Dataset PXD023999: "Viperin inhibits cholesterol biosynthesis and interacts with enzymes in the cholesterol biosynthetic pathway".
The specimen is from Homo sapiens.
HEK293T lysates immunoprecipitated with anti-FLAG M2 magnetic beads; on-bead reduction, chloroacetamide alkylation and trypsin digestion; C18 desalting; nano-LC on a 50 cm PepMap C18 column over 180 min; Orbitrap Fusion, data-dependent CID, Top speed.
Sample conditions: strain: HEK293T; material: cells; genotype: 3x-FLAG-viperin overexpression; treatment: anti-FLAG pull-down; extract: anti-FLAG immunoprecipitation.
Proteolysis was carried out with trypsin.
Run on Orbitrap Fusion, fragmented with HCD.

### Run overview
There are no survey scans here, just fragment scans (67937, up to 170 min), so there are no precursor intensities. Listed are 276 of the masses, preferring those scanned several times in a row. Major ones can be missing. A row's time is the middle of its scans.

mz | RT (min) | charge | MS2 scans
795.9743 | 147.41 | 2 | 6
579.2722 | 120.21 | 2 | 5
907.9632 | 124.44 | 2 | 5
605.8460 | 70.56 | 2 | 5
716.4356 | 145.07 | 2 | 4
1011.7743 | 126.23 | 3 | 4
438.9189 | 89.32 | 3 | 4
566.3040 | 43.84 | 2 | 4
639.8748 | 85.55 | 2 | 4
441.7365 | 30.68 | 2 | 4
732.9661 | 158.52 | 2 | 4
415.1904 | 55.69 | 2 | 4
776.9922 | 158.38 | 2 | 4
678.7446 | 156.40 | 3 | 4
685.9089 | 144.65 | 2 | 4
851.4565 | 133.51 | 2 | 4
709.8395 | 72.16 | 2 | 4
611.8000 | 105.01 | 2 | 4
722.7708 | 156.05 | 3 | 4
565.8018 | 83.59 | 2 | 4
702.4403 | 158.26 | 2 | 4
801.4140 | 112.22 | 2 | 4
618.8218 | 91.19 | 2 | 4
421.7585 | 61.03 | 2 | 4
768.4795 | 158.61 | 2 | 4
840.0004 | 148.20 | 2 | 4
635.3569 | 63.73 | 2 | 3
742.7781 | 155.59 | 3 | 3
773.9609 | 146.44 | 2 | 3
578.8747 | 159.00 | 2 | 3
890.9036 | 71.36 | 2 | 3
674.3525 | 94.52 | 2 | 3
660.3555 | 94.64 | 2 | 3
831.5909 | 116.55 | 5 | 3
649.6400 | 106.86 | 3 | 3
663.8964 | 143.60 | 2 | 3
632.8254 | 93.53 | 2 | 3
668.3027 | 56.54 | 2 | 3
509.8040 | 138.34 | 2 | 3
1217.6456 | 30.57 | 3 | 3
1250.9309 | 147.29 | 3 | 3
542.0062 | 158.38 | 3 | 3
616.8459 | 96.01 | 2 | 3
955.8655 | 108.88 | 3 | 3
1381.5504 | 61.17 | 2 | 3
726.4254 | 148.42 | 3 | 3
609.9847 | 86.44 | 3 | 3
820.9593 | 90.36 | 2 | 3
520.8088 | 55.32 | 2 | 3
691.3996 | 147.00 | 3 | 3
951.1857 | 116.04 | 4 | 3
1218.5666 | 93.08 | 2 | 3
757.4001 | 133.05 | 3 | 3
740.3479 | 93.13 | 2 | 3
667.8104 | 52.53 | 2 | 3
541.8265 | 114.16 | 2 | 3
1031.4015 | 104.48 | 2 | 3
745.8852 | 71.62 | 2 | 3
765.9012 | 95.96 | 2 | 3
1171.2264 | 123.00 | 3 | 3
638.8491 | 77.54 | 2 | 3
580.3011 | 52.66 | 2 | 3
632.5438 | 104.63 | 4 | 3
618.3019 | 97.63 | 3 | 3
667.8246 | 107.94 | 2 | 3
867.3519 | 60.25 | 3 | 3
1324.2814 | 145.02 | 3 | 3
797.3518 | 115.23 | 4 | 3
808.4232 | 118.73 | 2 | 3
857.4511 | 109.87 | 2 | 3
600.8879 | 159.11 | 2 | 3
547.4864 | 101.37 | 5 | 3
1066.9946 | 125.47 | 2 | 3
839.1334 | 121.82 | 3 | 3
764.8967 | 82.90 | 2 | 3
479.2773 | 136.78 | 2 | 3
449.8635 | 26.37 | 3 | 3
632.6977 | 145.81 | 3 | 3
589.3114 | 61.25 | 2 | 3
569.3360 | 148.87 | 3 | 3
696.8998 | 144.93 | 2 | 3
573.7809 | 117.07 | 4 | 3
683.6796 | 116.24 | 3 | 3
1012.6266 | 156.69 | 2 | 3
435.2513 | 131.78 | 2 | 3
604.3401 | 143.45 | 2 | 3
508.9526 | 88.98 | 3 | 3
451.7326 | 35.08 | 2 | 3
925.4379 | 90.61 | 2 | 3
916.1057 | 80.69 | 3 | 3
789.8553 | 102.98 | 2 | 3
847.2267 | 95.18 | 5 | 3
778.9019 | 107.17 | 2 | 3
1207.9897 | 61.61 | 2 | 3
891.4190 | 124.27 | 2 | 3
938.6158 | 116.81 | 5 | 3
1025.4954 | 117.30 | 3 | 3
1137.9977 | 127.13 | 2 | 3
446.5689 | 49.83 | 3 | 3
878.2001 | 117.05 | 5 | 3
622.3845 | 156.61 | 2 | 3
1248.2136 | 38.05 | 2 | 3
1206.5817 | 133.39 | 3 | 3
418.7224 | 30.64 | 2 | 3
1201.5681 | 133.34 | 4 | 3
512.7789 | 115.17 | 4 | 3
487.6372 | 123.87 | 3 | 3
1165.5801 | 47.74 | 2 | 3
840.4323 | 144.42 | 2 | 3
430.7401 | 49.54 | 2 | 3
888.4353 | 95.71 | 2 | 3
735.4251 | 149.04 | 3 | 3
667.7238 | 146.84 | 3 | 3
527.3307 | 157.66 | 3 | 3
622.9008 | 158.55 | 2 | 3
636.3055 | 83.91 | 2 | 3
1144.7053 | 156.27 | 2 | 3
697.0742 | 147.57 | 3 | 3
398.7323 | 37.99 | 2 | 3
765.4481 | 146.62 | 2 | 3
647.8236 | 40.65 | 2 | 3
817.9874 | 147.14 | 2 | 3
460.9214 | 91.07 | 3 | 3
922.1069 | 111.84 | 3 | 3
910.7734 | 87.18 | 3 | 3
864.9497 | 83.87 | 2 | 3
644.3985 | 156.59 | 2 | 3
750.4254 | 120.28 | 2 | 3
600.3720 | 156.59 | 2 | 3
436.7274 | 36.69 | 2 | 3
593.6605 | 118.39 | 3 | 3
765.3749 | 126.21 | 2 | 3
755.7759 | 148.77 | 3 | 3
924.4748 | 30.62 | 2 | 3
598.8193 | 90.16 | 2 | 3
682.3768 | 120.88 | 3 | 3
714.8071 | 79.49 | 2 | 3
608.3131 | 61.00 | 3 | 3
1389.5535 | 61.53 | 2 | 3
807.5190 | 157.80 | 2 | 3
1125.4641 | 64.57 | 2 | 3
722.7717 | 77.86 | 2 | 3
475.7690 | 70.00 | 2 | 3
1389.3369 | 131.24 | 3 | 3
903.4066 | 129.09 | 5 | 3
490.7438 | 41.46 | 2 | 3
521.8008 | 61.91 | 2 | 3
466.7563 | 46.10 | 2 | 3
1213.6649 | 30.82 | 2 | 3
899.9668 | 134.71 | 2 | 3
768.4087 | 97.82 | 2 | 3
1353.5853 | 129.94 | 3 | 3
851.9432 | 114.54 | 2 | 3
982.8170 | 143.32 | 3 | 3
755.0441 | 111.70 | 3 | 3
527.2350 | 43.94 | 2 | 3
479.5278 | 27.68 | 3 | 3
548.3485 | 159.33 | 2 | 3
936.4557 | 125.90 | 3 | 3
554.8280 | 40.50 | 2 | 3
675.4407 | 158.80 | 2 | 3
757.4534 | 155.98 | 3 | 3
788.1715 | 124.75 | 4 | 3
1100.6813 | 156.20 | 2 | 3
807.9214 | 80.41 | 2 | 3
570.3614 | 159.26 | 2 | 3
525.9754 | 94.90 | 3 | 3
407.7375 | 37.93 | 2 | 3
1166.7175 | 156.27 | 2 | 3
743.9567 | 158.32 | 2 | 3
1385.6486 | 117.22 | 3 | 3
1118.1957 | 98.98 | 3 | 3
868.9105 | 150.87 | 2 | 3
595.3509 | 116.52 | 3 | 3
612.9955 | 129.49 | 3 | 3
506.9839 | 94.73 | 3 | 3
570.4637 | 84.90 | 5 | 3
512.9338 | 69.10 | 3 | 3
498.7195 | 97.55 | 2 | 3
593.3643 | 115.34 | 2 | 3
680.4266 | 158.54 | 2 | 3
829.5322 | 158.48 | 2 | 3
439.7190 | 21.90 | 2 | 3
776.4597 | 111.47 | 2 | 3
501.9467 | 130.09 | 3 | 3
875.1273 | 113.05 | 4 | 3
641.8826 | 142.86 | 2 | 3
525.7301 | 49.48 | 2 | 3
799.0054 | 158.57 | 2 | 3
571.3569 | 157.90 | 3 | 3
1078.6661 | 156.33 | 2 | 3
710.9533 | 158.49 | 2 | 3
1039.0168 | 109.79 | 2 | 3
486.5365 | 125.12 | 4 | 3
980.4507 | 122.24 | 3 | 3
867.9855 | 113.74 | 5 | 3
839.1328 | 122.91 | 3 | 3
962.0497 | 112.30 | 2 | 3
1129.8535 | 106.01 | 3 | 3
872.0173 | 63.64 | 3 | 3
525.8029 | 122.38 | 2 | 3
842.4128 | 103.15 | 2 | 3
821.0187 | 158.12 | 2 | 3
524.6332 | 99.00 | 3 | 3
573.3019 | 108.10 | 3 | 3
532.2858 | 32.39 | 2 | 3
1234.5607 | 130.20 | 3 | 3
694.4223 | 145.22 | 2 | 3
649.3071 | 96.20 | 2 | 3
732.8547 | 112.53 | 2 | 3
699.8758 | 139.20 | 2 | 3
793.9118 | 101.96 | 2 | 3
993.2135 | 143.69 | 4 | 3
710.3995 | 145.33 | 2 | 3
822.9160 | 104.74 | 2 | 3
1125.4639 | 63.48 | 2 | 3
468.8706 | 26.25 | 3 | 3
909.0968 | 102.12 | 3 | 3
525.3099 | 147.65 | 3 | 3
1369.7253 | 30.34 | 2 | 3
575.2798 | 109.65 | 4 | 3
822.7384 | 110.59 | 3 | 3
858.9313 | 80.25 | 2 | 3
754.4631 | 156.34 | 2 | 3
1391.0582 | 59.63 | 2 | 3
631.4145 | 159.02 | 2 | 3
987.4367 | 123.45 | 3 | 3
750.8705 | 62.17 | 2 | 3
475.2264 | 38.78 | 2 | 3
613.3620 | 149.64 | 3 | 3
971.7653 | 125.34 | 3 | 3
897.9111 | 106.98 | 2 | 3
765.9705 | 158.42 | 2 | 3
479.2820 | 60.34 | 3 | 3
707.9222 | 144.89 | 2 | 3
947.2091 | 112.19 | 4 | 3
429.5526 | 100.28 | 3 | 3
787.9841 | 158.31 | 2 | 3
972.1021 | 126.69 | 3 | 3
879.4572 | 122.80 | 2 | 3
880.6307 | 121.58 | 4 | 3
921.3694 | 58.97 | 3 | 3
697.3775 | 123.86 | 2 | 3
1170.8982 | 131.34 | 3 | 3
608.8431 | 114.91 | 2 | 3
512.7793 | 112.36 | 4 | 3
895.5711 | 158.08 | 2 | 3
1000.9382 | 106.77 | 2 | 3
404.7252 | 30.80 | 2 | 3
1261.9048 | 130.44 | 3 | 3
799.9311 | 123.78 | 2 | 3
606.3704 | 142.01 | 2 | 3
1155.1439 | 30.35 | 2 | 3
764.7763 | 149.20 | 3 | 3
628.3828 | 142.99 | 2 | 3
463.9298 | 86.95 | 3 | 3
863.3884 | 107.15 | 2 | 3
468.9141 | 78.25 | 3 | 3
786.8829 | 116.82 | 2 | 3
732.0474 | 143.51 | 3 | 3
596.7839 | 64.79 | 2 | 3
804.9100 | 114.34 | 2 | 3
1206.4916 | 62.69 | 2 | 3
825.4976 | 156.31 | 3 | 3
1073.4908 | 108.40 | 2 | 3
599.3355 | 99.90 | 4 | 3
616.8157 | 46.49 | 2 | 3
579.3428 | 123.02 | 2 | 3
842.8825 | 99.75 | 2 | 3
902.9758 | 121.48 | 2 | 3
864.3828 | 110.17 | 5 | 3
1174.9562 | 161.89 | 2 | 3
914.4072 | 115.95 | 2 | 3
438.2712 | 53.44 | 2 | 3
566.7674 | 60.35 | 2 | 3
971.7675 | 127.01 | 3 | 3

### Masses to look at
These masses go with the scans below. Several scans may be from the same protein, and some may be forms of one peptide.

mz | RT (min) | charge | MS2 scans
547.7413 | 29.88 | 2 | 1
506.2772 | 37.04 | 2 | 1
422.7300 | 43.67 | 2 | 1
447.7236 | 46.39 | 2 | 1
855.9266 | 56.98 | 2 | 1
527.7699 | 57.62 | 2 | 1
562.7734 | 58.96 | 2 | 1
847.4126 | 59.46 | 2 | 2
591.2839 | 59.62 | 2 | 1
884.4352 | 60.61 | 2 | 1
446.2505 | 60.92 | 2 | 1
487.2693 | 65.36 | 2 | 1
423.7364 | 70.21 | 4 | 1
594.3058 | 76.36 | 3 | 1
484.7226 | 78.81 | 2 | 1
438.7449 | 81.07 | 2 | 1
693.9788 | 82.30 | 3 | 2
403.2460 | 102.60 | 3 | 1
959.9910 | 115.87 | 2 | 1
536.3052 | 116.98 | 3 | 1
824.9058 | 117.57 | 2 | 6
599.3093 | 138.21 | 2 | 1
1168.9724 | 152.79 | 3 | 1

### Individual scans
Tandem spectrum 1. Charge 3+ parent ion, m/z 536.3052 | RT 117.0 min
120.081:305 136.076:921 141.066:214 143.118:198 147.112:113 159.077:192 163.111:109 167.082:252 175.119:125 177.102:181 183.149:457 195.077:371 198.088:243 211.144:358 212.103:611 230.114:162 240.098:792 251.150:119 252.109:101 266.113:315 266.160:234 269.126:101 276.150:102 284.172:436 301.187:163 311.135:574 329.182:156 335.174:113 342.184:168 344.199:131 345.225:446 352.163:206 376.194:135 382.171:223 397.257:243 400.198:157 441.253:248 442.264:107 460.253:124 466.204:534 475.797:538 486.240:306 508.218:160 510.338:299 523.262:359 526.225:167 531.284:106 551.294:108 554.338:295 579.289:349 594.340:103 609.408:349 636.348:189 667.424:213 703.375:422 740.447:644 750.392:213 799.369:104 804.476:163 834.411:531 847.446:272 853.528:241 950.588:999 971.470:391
Proposed peptide: (+57.02)-EAAASGLPLMVIIHK
Est. probability: 0.45
Protein: Thioredoxin domain-containing protein 12 (TXNDC12, O95881), if the peptide is right
Annotated peaks: 147.112 is y1 | 159.077 is a1 | 230.114 is a2 | 240.098 is b2-H2O | 266.160 is y2-H2O | 284.172 is y2 | 311.135 is b3-H2O | 329.182 is ASGL internal | 342.184 is PLM internal | 344.199 is LMV internal | 382.171 is b4-H2O | 397.257 is y3 | 441.253 is PLMV internal | 475.797 is y8^2 | 510.338 is y4 | 526.225 is b6-H2O | 554.338 is PLMVI internal | 609.408 is y5 | 667.424 is PLMVII internal | 740.447 is y6 | 853.528 is y7 | 950.588 is y8

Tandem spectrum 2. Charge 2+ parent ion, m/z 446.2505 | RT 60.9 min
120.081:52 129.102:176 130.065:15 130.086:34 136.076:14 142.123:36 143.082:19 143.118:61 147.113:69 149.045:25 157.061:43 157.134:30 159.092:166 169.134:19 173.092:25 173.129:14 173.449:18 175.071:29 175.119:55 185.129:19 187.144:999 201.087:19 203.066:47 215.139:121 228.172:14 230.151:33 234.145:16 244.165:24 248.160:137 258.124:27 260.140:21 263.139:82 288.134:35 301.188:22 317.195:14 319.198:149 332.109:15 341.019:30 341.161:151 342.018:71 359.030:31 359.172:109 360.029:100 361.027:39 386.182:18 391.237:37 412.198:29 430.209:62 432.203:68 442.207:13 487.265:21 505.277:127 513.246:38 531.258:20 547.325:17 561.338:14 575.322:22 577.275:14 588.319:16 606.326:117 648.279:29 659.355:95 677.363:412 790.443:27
Proposed peptide: TLATWATK
Est. probability: 0.99
Protein: Importin subunit beta-1 (KPNB1, Q14974)
Annotated peaks: 129.102 is y1-H2O | 130.086 is y1-NH3 | 147.113 is y1 | 157.134 is LA-CO internal | 159.092 is immonium W | 173.092 is AT internal | 185.129 is LA internal | 187.144 is a2 | 215.139 is b2 | 230.151 is y2-H2O | 248.160 is y2 | 258.124 is WA internal | 260.140 is TW-CO internal | 288.134 is TW internal | 301.188 is y3-H2O | 319.198 is y3 | 341.161 is ATW-H2O internal | 359.172 is ATW internal | 430.209 is ATWA internal | 487.265 is y4-H2O | 505.277 is y4 | 588.319 is y5-H2O | 606.326 is y5 | 659.355 is y6-H2O | 677.363 is y6 | 790.443 is y7

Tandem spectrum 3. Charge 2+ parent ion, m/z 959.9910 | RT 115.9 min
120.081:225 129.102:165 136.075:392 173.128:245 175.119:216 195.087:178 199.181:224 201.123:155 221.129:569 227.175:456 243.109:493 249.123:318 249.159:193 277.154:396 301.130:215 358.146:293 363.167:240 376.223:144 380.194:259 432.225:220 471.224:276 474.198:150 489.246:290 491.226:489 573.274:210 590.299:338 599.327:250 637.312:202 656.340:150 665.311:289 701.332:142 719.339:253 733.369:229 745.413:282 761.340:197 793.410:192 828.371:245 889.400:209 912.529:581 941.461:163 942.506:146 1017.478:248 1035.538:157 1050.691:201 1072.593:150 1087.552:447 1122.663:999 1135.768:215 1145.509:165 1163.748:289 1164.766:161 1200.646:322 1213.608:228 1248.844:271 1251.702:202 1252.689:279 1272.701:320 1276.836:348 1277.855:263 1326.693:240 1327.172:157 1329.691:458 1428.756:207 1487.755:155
Proposed peptide: TFNQVEIKPEMIGHYL
Est. probability: 0.99
Protein: Small ribosomal subunit protein uS19 (RPS15, P62841)
Annotated peaks: 120.081 is immonium F | 136.075 is immonium Y | 221.129 is a2 | 249.123 is b2 | 277.154 is y2-H2O | 358.146 is PEM internal | 363.167 is b3 | 432.225 is y3 | 471.224 is NQVE internal | 474.198 is b4-NH3 | 489.246 is y4 | 491.226 is b4 | 573.274 is b5-NH3 | 590.299 is b5 | 656.340 is y11-H2O^2 | 665.311 is PEMIGH internal | 701.332 is b6-H2O | 719.339 is b6 | 733.369 is y6 | 941.461 is y8-H2O | 942.506 is b8-H2O | 1087.552 is y9 | 1200.646 is y10 | 1329.691 is y11 | 1428.756 is y12 | 1487.755 is b13

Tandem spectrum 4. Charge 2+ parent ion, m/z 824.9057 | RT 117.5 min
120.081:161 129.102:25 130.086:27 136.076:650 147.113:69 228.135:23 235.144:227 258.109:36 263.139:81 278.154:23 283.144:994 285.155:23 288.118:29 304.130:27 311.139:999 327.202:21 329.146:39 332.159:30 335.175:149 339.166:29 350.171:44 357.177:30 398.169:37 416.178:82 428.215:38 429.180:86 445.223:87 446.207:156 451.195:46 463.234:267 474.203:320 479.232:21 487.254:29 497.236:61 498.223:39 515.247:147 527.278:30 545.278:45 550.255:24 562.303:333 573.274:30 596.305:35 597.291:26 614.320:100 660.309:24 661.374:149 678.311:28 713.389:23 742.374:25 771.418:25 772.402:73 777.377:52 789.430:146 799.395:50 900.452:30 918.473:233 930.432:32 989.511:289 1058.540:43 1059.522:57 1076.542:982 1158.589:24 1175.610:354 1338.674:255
Proposed peptide: YFYVSAEQVVQGMK
Est. probability: 0.99
Protein: Thioredoxin domain-containing protein 12 (TXNDC12, O95881)
Annotated peaks: 120.081 is immonium F | 129.102 is y1-H2O | 130.086 is y1-NH3 | 136.076 is immonium Y | 147.113 is y1 | 228.135 is QV internal | 235.144 is YV-CO internal | 258.109 is EQ internal | 263.139 is YV internal | 278.154 is y2 | 283.144 is a2 | 285.155 is VQG internal | 288.118 is SAE internal | 311.139 is b2 | 327.202 is QVV internal | 329.146 is AEQ internal | 332.159 is YVS-H2O internal | 335.175 is y3 | 339.166 is EQV-H2O internal | 350.171 is YVS internal | 357.177 is EQV internal | 416.178 is SAEQ internal | 428.215 is AEQV internal | 445.223 is y4-H2O | 446.207 is a3 | 463.234 is y4 | 474.203 is b3 | 545.278 is y5-NH3 | 562.303 is y5 | 573.274 is b4 | 660.309 is b5 | 661.374 is y6 | 772.402 is y7-NH3 | 789.430 is y7 | 918.473 is y8 | 989.511 is y9 | 1058.540 is y10-H2O | 1059.522 is y10-NH3 | 1076.542 is y10 | 1158.589 is y11-NH3 | 1175.610 is y11 | 1338.674 is y12

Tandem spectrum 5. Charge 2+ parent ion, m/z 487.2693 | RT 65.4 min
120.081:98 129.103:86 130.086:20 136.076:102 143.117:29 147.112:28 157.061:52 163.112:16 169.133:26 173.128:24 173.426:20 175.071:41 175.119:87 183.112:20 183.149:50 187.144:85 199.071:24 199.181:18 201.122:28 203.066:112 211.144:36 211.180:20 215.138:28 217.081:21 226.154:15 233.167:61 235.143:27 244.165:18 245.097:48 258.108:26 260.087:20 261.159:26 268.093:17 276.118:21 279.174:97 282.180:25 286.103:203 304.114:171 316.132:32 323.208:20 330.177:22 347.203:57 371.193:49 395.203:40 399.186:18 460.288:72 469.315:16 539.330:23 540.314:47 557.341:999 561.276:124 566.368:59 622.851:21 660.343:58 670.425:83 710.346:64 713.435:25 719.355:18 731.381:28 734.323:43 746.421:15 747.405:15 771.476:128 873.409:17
Proposed peptide: SDTLPLATR
Est. probability: 0.99
Protein: Periodic tryptophan protein 2 homolog (PWP2, Q15269)
Annotated peaks: 175.071 is a2 | 175.119 is y1 | 183.149 is LP-CO internal | 187.144 is TL-CO internal | 199.071 is DT-H2O internal | 203.066 is b2 | 211.144 is LP internal | 215.138 is TL internal | 217.081 is DT internal | 276.118 is a3 | 279.174 is y5^2 | 282.180 is PLA internal | 286.103 is b3-H2O | 304.114 is b3 | 330.177 is y3-NH3 | 347.203 is y3 | 399.186 is b4-H2O | 460.288 is y4 | 539.330 is y5-H2O | 540.314 is y5-NH3 | 557.341 is y5 | 670.425 is y6 | 771.476 is y7

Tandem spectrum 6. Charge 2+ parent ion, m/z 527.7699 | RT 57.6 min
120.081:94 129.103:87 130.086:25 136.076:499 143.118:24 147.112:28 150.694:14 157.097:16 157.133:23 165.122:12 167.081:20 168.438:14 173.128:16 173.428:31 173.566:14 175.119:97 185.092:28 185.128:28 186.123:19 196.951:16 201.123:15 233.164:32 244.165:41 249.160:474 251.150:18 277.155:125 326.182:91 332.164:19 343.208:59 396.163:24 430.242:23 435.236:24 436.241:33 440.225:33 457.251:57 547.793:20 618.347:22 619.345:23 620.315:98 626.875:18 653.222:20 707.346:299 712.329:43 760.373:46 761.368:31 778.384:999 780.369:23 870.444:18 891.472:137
Proposed peptide: YLASYNPAR
Est. probability: 0.99
Protein: Origin recognition complex subunit 5 (ORC5, O43913)
Annotated peaks: 136.076 is immonium Y | 157.133 is LA-CO internal | 175.119 is y1 | 185.128 is LA internal | 249.160 is a2 | 277.155 is b2 | 326.182 is y3-NH3 | 343.208 is y3 | 440.225 is y4-NH3 | 457.251 is y4 | 620.315 is y5 | 707.346 is y6 | 712.329 is b6 | 760.373 is y7-H2O | 778.384 is y7 | 891.472 is y8

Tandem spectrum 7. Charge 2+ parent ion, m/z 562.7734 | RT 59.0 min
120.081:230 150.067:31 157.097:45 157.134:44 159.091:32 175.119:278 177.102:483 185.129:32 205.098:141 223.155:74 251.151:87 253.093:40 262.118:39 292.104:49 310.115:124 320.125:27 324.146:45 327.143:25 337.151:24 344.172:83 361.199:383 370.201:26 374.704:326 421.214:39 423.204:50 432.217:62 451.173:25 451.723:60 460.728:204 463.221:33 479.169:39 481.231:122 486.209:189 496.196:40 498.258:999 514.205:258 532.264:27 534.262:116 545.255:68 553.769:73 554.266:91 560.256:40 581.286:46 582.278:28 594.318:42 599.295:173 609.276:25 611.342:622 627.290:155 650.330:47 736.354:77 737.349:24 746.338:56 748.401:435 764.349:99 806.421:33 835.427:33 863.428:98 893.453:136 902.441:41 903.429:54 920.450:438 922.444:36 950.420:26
Proposed peptide: GFGDHIHWR
Est. probability: 0.99
Protein: Thioredoxin domain-containing protein 12 (TXNDC12, O95881)
Annotated peaks: 120.081 is immonium F | 159.091 is immonium W | 175.119 is y1 | 177.102 is a2 | 205.098 is b2 | 223.155 is HI-CO internal | 251.151 is HI internal | 253.093 is DH internal | 262.118 is b3 | 310.115 is GDH internal | 320.125 is FGD internal | 324.146 is HW internal | 344.172 is y2-NH3 | 361.199 is y2 | 374.704 is y5^2 | 432.217 is y6^2 | 451.723 is y7-H2O^2 | 460.728 is y7^2 | 481.231 is y3-NH3 | 486.209 is a5 | 496.196 is b5-H2O | 498.258 is y3 | 514.205 is b5 | 534.262 is y8^2 | 553.769 is precursor-H2O^2 | 554.266 is precursor-H2O^2 M+1 | 594.318 is y4-NH3 | 599.295 is a6 | 609.276 is b6-H2O | 611.342 is y4 | 627.290 is b6 | 736.354 is a7 | 746.338 is b7-H2O | 748.401 is y5 | 764.349 is b7 | 863.428 is y6 | 902.441 is y7-H2O | 903.429 is y7-NH3 | 920.450 is y7 | 950.420 is b8

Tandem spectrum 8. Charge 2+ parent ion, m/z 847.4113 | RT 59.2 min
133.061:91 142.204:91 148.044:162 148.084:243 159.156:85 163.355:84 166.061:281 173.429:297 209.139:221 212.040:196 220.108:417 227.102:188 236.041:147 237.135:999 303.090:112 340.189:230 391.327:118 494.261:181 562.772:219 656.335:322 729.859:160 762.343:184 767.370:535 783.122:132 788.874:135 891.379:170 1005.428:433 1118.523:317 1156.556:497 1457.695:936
Proposed peptide: VHPEIINEN(-17.03)GNPSYK
Est. probability: 0.20
Competing matches: VHPEIINENGN(-17.03)PSYK (prob. 0.20)
Protein: Thioredoxin domain-containing protein 12 (TXNDC12, O95881), if the peptide is right
Annotated peaks for the first candidate: 209.139 is a2 | 227.102 is PE internal | 237.135 is b2 | 340.189 is PEI internal | 494.261 is y4 | 762.343 is y7 | 788.874 is y14-H2O^2 | 891.379 is y8 | 1005.428 is y9 | 1118.523 is y10 | 1457.695 is y13

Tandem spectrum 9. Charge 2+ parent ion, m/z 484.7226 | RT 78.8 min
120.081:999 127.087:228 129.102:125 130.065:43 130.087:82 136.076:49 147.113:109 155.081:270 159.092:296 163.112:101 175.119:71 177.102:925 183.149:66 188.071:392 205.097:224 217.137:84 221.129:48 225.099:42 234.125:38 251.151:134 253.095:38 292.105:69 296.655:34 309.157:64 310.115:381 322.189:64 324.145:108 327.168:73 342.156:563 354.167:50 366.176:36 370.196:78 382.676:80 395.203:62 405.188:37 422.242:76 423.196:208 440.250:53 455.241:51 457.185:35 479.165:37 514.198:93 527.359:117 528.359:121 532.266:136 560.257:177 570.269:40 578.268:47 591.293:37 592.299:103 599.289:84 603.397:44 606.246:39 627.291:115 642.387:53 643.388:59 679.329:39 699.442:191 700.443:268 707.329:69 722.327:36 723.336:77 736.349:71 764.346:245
Against scan 7, the neutral mass is about 156.10 Da lighter. The peaks in common include that scan's b2, b5, b6 and b7. Shifted by that mass, divided by the ion's charge: that scan's y3 to 342.156 (y2 here), y4 to 455.241 (y3 here), y5 to 592.299 (y4 here), y5^2 to 296.655 (y4^2 here), y6 to 707.329 (y5 here).
Proposed peptide: GFGDHIHW
Est. probability: 0.99
Protein: Thioredoxin domain-containing protein 12 (TXNDC12, O95881)
Annotated peaks: 120.081 is immonium F | 159.092 is immonium W | 177.102 is a2 | 205.097 is b2 | 225.099 is DH-CO internal | 234.125 is a3 | 251.151 is HI internal | 253.095 is DH internal | 296.655 is y4^2 | 310.115 is GDH internal | 324.145 is y2-H2O | 342.156 is y2 | 354.167 is y5^2 | 366.176 is DHI internal | 382.676 is b7^2 | 423.196 is GDHI internal | 455.241 is y3 | 457.185 is FGDH internal | 514.198 is b5 | 592.299 is y4 | 627.291 is b6 | 707.329 is y5 | 736.349 is a7 | 764.346 is b7

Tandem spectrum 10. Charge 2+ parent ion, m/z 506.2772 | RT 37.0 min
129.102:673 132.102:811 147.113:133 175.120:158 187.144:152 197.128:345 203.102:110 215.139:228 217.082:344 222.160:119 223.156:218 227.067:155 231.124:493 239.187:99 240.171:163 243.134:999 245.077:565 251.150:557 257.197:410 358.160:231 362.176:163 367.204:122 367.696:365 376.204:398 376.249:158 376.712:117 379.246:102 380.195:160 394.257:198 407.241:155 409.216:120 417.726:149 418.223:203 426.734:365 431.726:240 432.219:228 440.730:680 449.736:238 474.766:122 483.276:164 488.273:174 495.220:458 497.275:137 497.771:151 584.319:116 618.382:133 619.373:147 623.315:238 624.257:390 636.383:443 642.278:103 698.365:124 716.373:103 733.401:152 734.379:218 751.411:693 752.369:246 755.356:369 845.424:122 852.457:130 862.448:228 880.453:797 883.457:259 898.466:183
Proposed peptide: KKHLEDEL
Est. probability: 0.99
Protein: Thioredoxin domain-containing protein 12 (TXNDC12, O95881)
Annotated peaks: 132.102 is y1 | 217.082 is ED-CO internal | 223.156 is HL-CO internal | 227.067 is ED-H2O internal | 239.187 is b2-H2O | 240.171 is b2-NH3 | 243.134 is y2-H2O | 245.077 is ED internal | 251.150 is HL internal | 257.197 is b2 | 358.160 is y3-H2O | 367.204 is b6-H2O^2 | 367.696 is b6-NH3^2 | 376.249 is b3-H2O | 379.246 is KHL internal | 380.195 is HLE internal | 394.257 is b3 | 431.726 is b7-H2O^2 | 432.219 is b7-NH3^2 | 440.730 is b7^2 | 495.220 is HLED internal | 497.275 is precursor-H2O^2 | 636.383 is b5 | 733.401 is b6-H2O | 734.379 is b6-NH3 | 751.411 is b6 | 755.356 is y6 | 852.457 is a7 | 862.448 is b7-H2O | 880.453 is b7 | 883.457 is y7

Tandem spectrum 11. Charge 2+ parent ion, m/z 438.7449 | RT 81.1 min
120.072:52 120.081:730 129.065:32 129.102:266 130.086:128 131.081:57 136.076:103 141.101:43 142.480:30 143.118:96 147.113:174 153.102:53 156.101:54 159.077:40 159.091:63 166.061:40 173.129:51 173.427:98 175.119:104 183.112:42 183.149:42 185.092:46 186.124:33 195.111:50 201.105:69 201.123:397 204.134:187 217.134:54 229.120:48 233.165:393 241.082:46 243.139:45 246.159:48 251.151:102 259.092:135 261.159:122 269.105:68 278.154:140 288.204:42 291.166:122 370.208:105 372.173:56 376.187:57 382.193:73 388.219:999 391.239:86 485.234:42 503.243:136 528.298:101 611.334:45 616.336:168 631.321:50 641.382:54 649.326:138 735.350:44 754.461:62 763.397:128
Proposed peptide: LFLDPSGK
Est. probability: 0.99
Protein: Thioredoxin domain-containing protein 12 (TXNDC12, O95881)
Annotated peaks: 120.081 is immonium F | 129.102 is y1-H2O | 130.086 is y1-NH3 | 147.113 is y1 | 185.092 is PS internal | 186.124 is y2-H2O | 201.123 is LD-CO internal | 204.134 is y2 | 229.120 is LD internal | 233.165 is a2 | 261.159 is b2 | 291.166 is y3 | 370.208 is y4-H2O | 376.187 is FLD internal | 388.219 is y4 | 485.234 is y5-H2O | 503.243 is y5 | 616.336 is y6 | 763.397 is y7

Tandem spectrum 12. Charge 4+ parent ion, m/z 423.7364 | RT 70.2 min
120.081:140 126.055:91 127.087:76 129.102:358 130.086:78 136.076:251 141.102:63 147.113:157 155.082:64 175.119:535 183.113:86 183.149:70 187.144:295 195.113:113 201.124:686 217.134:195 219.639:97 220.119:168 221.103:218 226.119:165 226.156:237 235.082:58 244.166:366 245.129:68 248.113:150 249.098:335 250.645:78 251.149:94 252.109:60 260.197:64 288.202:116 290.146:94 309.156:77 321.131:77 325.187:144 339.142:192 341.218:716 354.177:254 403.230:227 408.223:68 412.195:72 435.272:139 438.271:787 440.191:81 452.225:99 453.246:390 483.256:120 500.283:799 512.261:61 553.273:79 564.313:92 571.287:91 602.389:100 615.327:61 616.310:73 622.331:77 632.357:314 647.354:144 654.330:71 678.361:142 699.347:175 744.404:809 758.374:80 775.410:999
Proposed peptide: TSNHLLGPKPFPLDR
Est. probability: 0.99
Protein: Origin recognition complex subunit 5 (ORC5, O43913)
Annotated peaks: 120.081 is immonium F | 175.119 is y1 | 250.645 is y4^2 | 290.146 is y2 | 321.131 is SNH-H2O internal | 339.142 is SNH internal | 403.230 is y3 | 412.195 is a4 | 440.191 is b4 | 452.225 is SNHL internal | 483.256 is y4-NH3 | 500.283 is y4 | 553.273 is b5 | 647.354 is y5 | 744.404 is y6
Further peaks fit a co-eluting peptide: DLQHPNEFIR/3 at m/z 423.55, with 288.202 is y2 | 435.272 is y3 | 564.313 is y4 | 678.361 is y5 | 775.410 is y6

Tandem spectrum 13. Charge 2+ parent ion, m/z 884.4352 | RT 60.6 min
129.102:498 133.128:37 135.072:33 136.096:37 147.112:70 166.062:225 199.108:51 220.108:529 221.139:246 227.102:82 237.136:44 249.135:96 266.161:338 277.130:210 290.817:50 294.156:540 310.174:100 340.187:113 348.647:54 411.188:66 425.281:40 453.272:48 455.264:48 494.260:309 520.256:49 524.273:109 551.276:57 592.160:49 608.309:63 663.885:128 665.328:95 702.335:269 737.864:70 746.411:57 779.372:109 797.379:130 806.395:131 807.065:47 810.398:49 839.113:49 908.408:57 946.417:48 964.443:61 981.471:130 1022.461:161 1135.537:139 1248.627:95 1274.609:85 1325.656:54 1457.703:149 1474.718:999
Proposed peptide: (+57.02)-VHPEIINENGNPSYK
Est. probability: 0.80
Protein: Thioredoxin domain-containing protein 12 (TXNDC12, O95881), if the peptide is right
Annotated peaks: 129.102 is a1 | 147.112 is y1 | 199.108 is PE-CO internal | 227.102 is PE internal | 266.161 is a2 | 294.156 is b2 | 310.174 is y2 | 340.187 is PEI internal | 453.272 is PEII internal | 494.260 is y4 | 520.256 is b4 | 608.309 is y5 | 665.328 is y6 | 737.864 is y13^2 | 746.411 is b6 | 779.372 is y7 | 797.379 is y14-H2O^2 | 806.395 is y14^2 | 908.408 is y8 | 1022.461 is y9 | 1135.537 is y10 | 1248.627 is y11 | 1274.609 is b11 | 1457.703 is y13-NH3 | 1474.718 is y13

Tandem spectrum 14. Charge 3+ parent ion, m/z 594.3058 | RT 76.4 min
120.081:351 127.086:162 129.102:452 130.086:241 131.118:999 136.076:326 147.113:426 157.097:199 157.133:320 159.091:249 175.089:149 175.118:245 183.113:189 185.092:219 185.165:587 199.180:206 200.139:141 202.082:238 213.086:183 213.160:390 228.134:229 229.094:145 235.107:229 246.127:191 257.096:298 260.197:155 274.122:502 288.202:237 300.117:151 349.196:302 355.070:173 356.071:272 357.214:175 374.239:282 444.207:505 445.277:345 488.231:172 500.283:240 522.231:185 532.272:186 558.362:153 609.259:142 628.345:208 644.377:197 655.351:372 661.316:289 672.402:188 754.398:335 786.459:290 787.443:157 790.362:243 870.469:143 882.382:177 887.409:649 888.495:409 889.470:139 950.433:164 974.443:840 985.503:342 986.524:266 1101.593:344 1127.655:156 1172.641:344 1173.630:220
Proposed peptide: LC(+57.02)PTHADSLNNLANIK
Est. probability: 0.99
Protein: UDP-N-acetylglucosamine--peptide N-acetylglucosaminyltransferase 110 kDa subunit (OGT, O15294)
Annotated peaks: 129.102 is y1-H2O | 130.086 is y1-NH3 | 147.113 is y1 | 246.127 is a2 | 260.197 is y2 | 274.122 is b2 | 357.214 is y3-NH3 | 374.239 is y3 | 445.277 is y4 | 522.231 is PTHAD internal | 558.362 is y5 | 609.259 is PTHADS internal | 655.351 is y12^2 | 672.402 is y6 | 754.398 is y14^2 | 786.459 is y7 | 882.382 is b8 | 1101.593 is y10 | 1172.641 is y11

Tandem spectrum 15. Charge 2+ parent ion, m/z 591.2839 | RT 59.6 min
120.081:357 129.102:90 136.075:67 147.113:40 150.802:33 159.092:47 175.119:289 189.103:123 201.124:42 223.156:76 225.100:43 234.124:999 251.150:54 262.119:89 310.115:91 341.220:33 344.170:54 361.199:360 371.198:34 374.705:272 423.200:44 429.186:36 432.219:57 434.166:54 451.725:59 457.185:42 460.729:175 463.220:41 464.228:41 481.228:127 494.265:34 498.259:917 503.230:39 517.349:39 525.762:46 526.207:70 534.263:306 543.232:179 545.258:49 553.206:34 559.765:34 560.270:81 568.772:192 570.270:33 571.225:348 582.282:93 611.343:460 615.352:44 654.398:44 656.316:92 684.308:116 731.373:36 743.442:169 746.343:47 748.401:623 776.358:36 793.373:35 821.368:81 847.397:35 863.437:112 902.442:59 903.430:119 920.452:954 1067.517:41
Relative to scan 7, this peptide measures about 57.02 Da heavier. Shared peaks include that scan's y4, y5, y5^2, y6, y6^2, y7, y7^2 and y8^2. Shifted by that mass: scan 7's b2 to 262.119, b5 to 571.225, b6 to 684.308, b7 to 821.368.
Proposed peptide: (+57.02)-GFGDHIHWR
Est. probability: 0.90
Protein: Thioredoxin domain-containing protein 12 (TXNDC12, O95881)
Annotated peaks: 120.081 is immonium F | 159.092 is immonium W | 175.119 is y1 | 223.156 is HI-CO internal | 234.124 is a2 | 251.150 is HI internal | 262.119 is b2 | 310.115 is GDH internal | 344.170 is y2-NH3 | 361.199 is y2 | 374.705 is y5^2 | 423.200 is GDHI internal | 432.219 is y6^2 | 434.166 is b4 | 451.725 is y7-H2O^2 | 457.185 is FGDH internal | 460.729 is y7^2 | 481.228 is y3-NH3 | 498.259 is y3 | 534.263 is y8^2 | 543.232 is a5 | 571.225 is b5 | 582.282 is precursor-H2O^2 | 611.343 is y4 | 656.316 is a6 | 684.308 is b6 | 731.373 is y5-NH3 | 748.401 is y5 | 793.373 is a7 | 821.368 is b7 | 863.437 is y6 | 902.442 is y7-H2O | 903.430 is y7-NH3 | 920.452 is y7 | 1067.517 is y8

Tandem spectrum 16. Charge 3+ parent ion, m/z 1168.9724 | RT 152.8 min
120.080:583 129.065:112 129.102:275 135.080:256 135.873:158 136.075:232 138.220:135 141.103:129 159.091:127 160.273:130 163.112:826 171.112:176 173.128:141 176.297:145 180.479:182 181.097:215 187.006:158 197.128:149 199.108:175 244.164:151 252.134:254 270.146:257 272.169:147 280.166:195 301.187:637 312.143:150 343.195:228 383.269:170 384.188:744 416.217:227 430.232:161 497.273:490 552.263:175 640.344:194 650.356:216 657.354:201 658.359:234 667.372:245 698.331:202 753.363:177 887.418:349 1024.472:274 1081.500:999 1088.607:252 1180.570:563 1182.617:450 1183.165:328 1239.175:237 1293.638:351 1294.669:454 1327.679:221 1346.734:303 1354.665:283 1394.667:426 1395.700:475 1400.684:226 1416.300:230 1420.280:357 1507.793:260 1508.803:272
Proposed peptide: VAPTANIFSQITSLVTLQLLTLVGHDDQLDGPK
Est. probability: 0.90
Protein: Origin recognition complex subunit 5 (ORC5, O43913)
Annotated peaks: 120.080 is immonium F | 129.102 is y1-H2O | 171.112 is b2 | 244.164 is y2 | 252.134 is APT-H2O internal | 270.146 is APT internal | 301.187 is y3 | 343.195 is QIT internal | 384.188 is PTAN internal | 416.217 is y4 | 430.232 is SQIT internal | 497.273 is PTANI internal | 650.356 is b7-NH3 | 657.354 is y6 | 667.372 is b7 | 887.418 is y8 | 1024.472 is y9 | 1081.500 is y10 | 1180.570 is y11 | 1293.638 is y12 | 1394.667 is y13 | 1507.793 is y14 | 1508.803 is y14 M+1

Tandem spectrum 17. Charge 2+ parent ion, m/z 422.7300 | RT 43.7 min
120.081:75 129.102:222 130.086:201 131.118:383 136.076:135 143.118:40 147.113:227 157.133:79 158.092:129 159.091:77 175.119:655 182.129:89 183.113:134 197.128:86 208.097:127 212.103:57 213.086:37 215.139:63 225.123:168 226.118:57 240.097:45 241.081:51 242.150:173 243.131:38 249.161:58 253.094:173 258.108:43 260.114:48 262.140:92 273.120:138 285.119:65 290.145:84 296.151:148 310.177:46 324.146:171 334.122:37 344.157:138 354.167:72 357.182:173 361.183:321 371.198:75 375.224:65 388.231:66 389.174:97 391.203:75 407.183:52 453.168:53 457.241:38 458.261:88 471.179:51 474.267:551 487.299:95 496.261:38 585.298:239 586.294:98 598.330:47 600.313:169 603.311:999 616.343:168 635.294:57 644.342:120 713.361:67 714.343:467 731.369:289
Proposed peptide: LQELADR
Est. probability: 0.99
Protein: Origin recognition complex subunit 5 (ORC5, O43913)
Annotated peaks: 158.092 is y1-NH3 | 175.119 is y1 | 225.123 is b2-NH3 | 240.097 is QE-H2O internal | 242.150 is b2 | 258.108 is QE internal | 273.120 is y2-NH3 | 290.145 is y2 | 344.157 is y3-NH3 | 354.167 is b3-NH3 | 357.182 is y6-H2O^2 | 361.183 is y3 | 457.241 is y4-NH3 | 474.267 is y4 | 585.298 is y5-H2O | 603.311 is y5 | 713.361 is y6-H2O | 714.343 is y6-NH3 | 731.369 is y6

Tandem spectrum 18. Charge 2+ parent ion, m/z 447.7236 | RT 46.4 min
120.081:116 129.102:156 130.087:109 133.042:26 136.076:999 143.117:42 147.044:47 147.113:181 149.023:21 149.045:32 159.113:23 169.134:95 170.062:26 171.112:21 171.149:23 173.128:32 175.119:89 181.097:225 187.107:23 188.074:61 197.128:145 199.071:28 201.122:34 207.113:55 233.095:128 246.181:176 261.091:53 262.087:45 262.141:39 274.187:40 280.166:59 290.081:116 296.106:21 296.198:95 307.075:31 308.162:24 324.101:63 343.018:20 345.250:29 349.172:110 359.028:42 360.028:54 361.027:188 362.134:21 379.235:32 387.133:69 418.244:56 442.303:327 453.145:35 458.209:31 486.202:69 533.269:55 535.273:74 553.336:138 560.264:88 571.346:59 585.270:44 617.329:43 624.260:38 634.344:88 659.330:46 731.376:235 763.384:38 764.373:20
Proposed peptide: YC(+57.02)EPVVK
Est. probability: 0.99
Protein: Origin recognition complex subunit 5 (ORC5, O43913)
Annotated peaks: 129.102 is y1-H2O | 130.087 is y1-NH3 | 133.042 is immonium C(cam) | 136.076 is immonium Y | 147.113 is y1 | 169.134 is PV-CO internal | 197.128 is PV internal | 246.181 is y2 | 262.087 is C(+57.02)E-CO internal | 290.081 is C(+57.02)E internal | 296.106 is a2 | 296.198 is PVV internal | 324.101 is b2 | 345.250 is y3 | 387.133 is C(+57.02)EP internal | 442.303 is y4 | 453.145 is b3 | 486.202 is C(+57.02)EPV internal | 553.336 is y5-H2O | 571.346 is y5 | 731.376 is y6

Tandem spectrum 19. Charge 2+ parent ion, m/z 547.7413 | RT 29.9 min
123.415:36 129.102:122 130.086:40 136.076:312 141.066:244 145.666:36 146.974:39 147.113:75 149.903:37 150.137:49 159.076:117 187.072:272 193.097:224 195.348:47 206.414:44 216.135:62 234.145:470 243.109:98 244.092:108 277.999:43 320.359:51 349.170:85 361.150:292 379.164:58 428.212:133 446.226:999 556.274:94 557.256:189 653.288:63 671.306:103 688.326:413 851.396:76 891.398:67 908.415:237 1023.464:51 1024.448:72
Proposed peptide: ADGYNQPDSK
Est. probability: 0.99
Protein: Heterogeneous nuclear ribonucleoprotein R (HNRNPR, O43390) (or a close relative)
Annotated peaks: 129.102 is y1-H2O | 130.086 is y1-NH3 | 136.076 is immonium Y | 147.113 is y1 | 159.076 is a2 | 187.072 is b2 | 216.135 is y2-H2O | 234.145 is y2 | 243.109 is NQ internal | 244.092 is b3 | 349.170 is y3 | 428.212 is y4-H2O | 446.226 is y4 | 556.274 is y5-H2O | 557.256 is y5-NH3 | 671.306 is y6-NH3 | 688.326 is y6 | 851.396 is y7 | 891.398 is y8-NH3 | 908.415 is y8

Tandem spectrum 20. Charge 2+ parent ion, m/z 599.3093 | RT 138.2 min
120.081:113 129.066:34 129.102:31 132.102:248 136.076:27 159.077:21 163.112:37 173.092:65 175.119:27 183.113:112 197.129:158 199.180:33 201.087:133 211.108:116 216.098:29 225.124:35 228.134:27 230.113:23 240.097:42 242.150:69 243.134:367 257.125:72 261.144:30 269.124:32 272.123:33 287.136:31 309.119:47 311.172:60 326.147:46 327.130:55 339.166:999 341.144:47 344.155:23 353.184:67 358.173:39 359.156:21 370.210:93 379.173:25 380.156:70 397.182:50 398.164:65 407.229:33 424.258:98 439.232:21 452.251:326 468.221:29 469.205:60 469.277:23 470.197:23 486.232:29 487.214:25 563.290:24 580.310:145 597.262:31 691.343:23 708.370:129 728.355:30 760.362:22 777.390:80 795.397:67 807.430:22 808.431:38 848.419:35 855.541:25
Proposed peptide: (-17.03)-QQVLDRYHR
Est. probability: 0.30
Competing matches: AGPSRMRHER selected as M+1 (prob. 0.20)
Protein: Spectrin alpha chain, non-erythrocytic 1 (SPTAN1, Q13813), if the peptide is right
Annotated peaks for the first candidate: 136.076 is immonium Y | 175.119 is y1 | 240.097 is b2 | 311.172 is a3 | 339.166 is b3 | 353.184 is b6-H2O^2 | 424.258 is a4 | 452.251 is b4 | 728.355 is y5-H2O

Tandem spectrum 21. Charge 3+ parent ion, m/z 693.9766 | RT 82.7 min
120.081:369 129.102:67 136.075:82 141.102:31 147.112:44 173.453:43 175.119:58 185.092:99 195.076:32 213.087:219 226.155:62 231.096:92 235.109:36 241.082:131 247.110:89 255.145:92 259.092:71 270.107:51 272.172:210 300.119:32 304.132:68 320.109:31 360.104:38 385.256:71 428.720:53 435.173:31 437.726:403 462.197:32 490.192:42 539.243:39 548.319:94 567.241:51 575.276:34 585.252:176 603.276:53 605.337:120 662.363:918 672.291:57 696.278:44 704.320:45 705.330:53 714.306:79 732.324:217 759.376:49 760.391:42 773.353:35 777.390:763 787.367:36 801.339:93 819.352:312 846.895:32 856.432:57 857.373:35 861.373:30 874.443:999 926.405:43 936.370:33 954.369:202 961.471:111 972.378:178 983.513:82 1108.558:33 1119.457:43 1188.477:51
Proposed peptide: EEEPKDEDFSPDGGYIPR
Est. probability: 0.99
Protein: Thioredoxin domain-containing protein 12 (TXNDC12, O95881)
Annotated peaks: 120.081 is immonium F | 136.075 is immonium Y | 175.119 is y1 | 185.092 is SP internal | 213.087 is PD internal | 226.155 is PK internal | 231.096 is a2 | 235.109 is FS internal | 241.082 is b2-H2O | 255.145 is y2-NH3 | 259.092 is b2 | 270.107 is PDG internal | 272.172 is y2 | 300.119 is SPD internal | 360.104 is DED internal | 385.256 is y3 | 428.720 is y8-H2O^2 | 437.726 is y8^2 | 490.192 is PDGGY internal | 548.319 is y4 | 585.252 is PKDED internal | 603.276 is y11-H2O^2 | 605.337 is y5 | 662.363 is y6 | 732.324 is PKDEDF internal | 759.376 is y7-H2O | 777.390 is y7 | 846.895 is y15^2 | 856.432 is y8-H2O | 874.443 is y8 | 954.369 is b8-H2O | 961.471 is y9 | 972.378 is b8 | 1119.457 is b9 | 1188.477 is b10-H2O

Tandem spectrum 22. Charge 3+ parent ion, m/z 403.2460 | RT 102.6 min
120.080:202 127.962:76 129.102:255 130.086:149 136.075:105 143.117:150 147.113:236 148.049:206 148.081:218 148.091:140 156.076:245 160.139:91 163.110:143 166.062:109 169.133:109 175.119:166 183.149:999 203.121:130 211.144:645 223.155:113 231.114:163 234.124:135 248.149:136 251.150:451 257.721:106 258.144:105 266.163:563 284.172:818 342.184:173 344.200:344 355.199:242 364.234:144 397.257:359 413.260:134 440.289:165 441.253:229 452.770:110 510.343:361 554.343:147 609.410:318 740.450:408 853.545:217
Proposed peptide: SGLPLMVIIHK
Est. probability: 0.99
Protein: Thioredoxin domain-containing protein 12 (TXNDC12, O95881)
Annotated peaks: 129.102 is y1-H2O | 130.086 is y1-NH3 | 147.113 is y1 | 258.144 is b3 | 266.163 is y2-H2O | 284.172 is y2 | 342.184 is PLM internal | 344.200 is LMV internal | 355.199 is b4 | 364.234 is IIH internal | 397.257 is y3 | 441.253 is PLMV internal | 510.343 is y4 | 609.410 is y5 | 740.450 is y6 | 853.545 is y7

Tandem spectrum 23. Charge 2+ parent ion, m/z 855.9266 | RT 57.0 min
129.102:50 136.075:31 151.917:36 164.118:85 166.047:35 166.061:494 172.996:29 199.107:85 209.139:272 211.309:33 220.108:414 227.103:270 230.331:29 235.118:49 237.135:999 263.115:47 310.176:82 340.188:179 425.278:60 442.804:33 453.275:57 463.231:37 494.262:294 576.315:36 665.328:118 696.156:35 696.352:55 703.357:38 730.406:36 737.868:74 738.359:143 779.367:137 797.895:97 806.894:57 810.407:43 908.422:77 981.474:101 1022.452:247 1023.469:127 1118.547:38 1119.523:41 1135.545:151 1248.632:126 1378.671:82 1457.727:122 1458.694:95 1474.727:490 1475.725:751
Proposed peptide: VHPEIINENGNPSYK
Est. probability: 0.99
Protein: Thioredoxin domain-containing protein 12 (TXNDC12, O95881)
Annotated peaks: 129.102 is y1-H2O | 136.075 is immonium Y | 199.107 is PE-CO internal | 209.139 is a2 | 227.103 is PE internal | 235.118 is HP internal | 237.135 is b2 | 310.176 is y2 | 340.188 is PEI internal | 453.275 is PEII internal | 463.231 is b4 | 494.262 is y4 | 576.315 is b5 | 665.328 is y6 | 737.868 is y13^2 | 779.367 is y7 | 908.422 is y8 | 1022.452 is y9 | 1135.545 is y10 | 1248.632 is y11 | 1474.727 is y13 | 1475.725 is y13 M+1

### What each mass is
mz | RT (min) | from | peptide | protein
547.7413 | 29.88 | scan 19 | ADGYNQPDSK | HNRNPR (or a close relative)
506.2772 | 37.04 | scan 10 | KKHLEDEL | TXNDC12
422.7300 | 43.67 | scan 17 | LQELADR | ORC5
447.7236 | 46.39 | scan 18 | YC(+57.02)EPVVK | ORC5
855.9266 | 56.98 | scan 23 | VHPEIINENGNPSYK | TXNDC12
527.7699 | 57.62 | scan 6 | YLASYNPAR | ORC5
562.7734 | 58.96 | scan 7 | GFGDHIHWR | TXNDC12
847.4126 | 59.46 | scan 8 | VHPEIINEN(-17.03)GNPSYK (only a guess) | TXNDC12, if the peptide is right
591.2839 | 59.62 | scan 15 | (+57.02)-GFGDHIHWR | TXNDC12
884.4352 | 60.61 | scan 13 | (+57.02)-VHPEIINENGNPSYK (uncertain) | TXNDC12, if the peptide is right
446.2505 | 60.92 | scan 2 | TLATWATK | KPNB1
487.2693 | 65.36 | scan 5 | SDTLPLATR | PWP2
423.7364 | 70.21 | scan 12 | TSNHLLGPKPFPLDR | ORC5
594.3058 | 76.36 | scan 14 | LC(+57.02)PTHADSLNNLANIK | OGT
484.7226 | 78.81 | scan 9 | GFGDHIHW | TXNDC12
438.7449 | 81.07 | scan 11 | LFLDPSGK | TXNDC12
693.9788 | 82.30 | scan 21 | EEEPKDEDFSPDGGYIPR | TXNDC12
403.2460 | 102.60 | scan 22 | SGLPLMVIIHK | TXNDC12
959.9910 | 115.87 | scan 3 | TFNQVEIKPEMIGHYL | RPS15
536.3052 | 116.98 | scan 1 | (+57.02)-EAAASGLPLMVIIHK (only a guess) | TXNDC12, if the peptide is right
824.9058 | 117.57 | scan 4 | YFYVSAEQVVQGMK | TXNDC12
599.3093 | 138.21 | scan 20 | (-17.03)-QQVLDRYHR (only a guess) | SPTAN1, if the peptide is right
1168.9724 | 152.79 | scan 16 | VAPTANIFSQITSLVTLQLLTLVGHDDQLDGPK | ORC5

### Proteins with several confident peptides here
- Scans 4, 7, 9, 10, 11, 15, 21, 22 and 23: 8 peptides of Thioredoxin domain-containing protein 12 (TXNDC12, O95881). These scans cover residues 33-41, 53-63, 97-114, 116-152 and 165-172 of its 172 residues. Scans 1, 8 and 13 may belong here too.
- Scans 6, 12, 16, 17 and 18: 5 peptides of Origin recognition complex subunit 5 (ORC5, O43913). These scans cover residues 144-150, 236-242, 314-322, 347-361 and 374-406 of its 435 residues.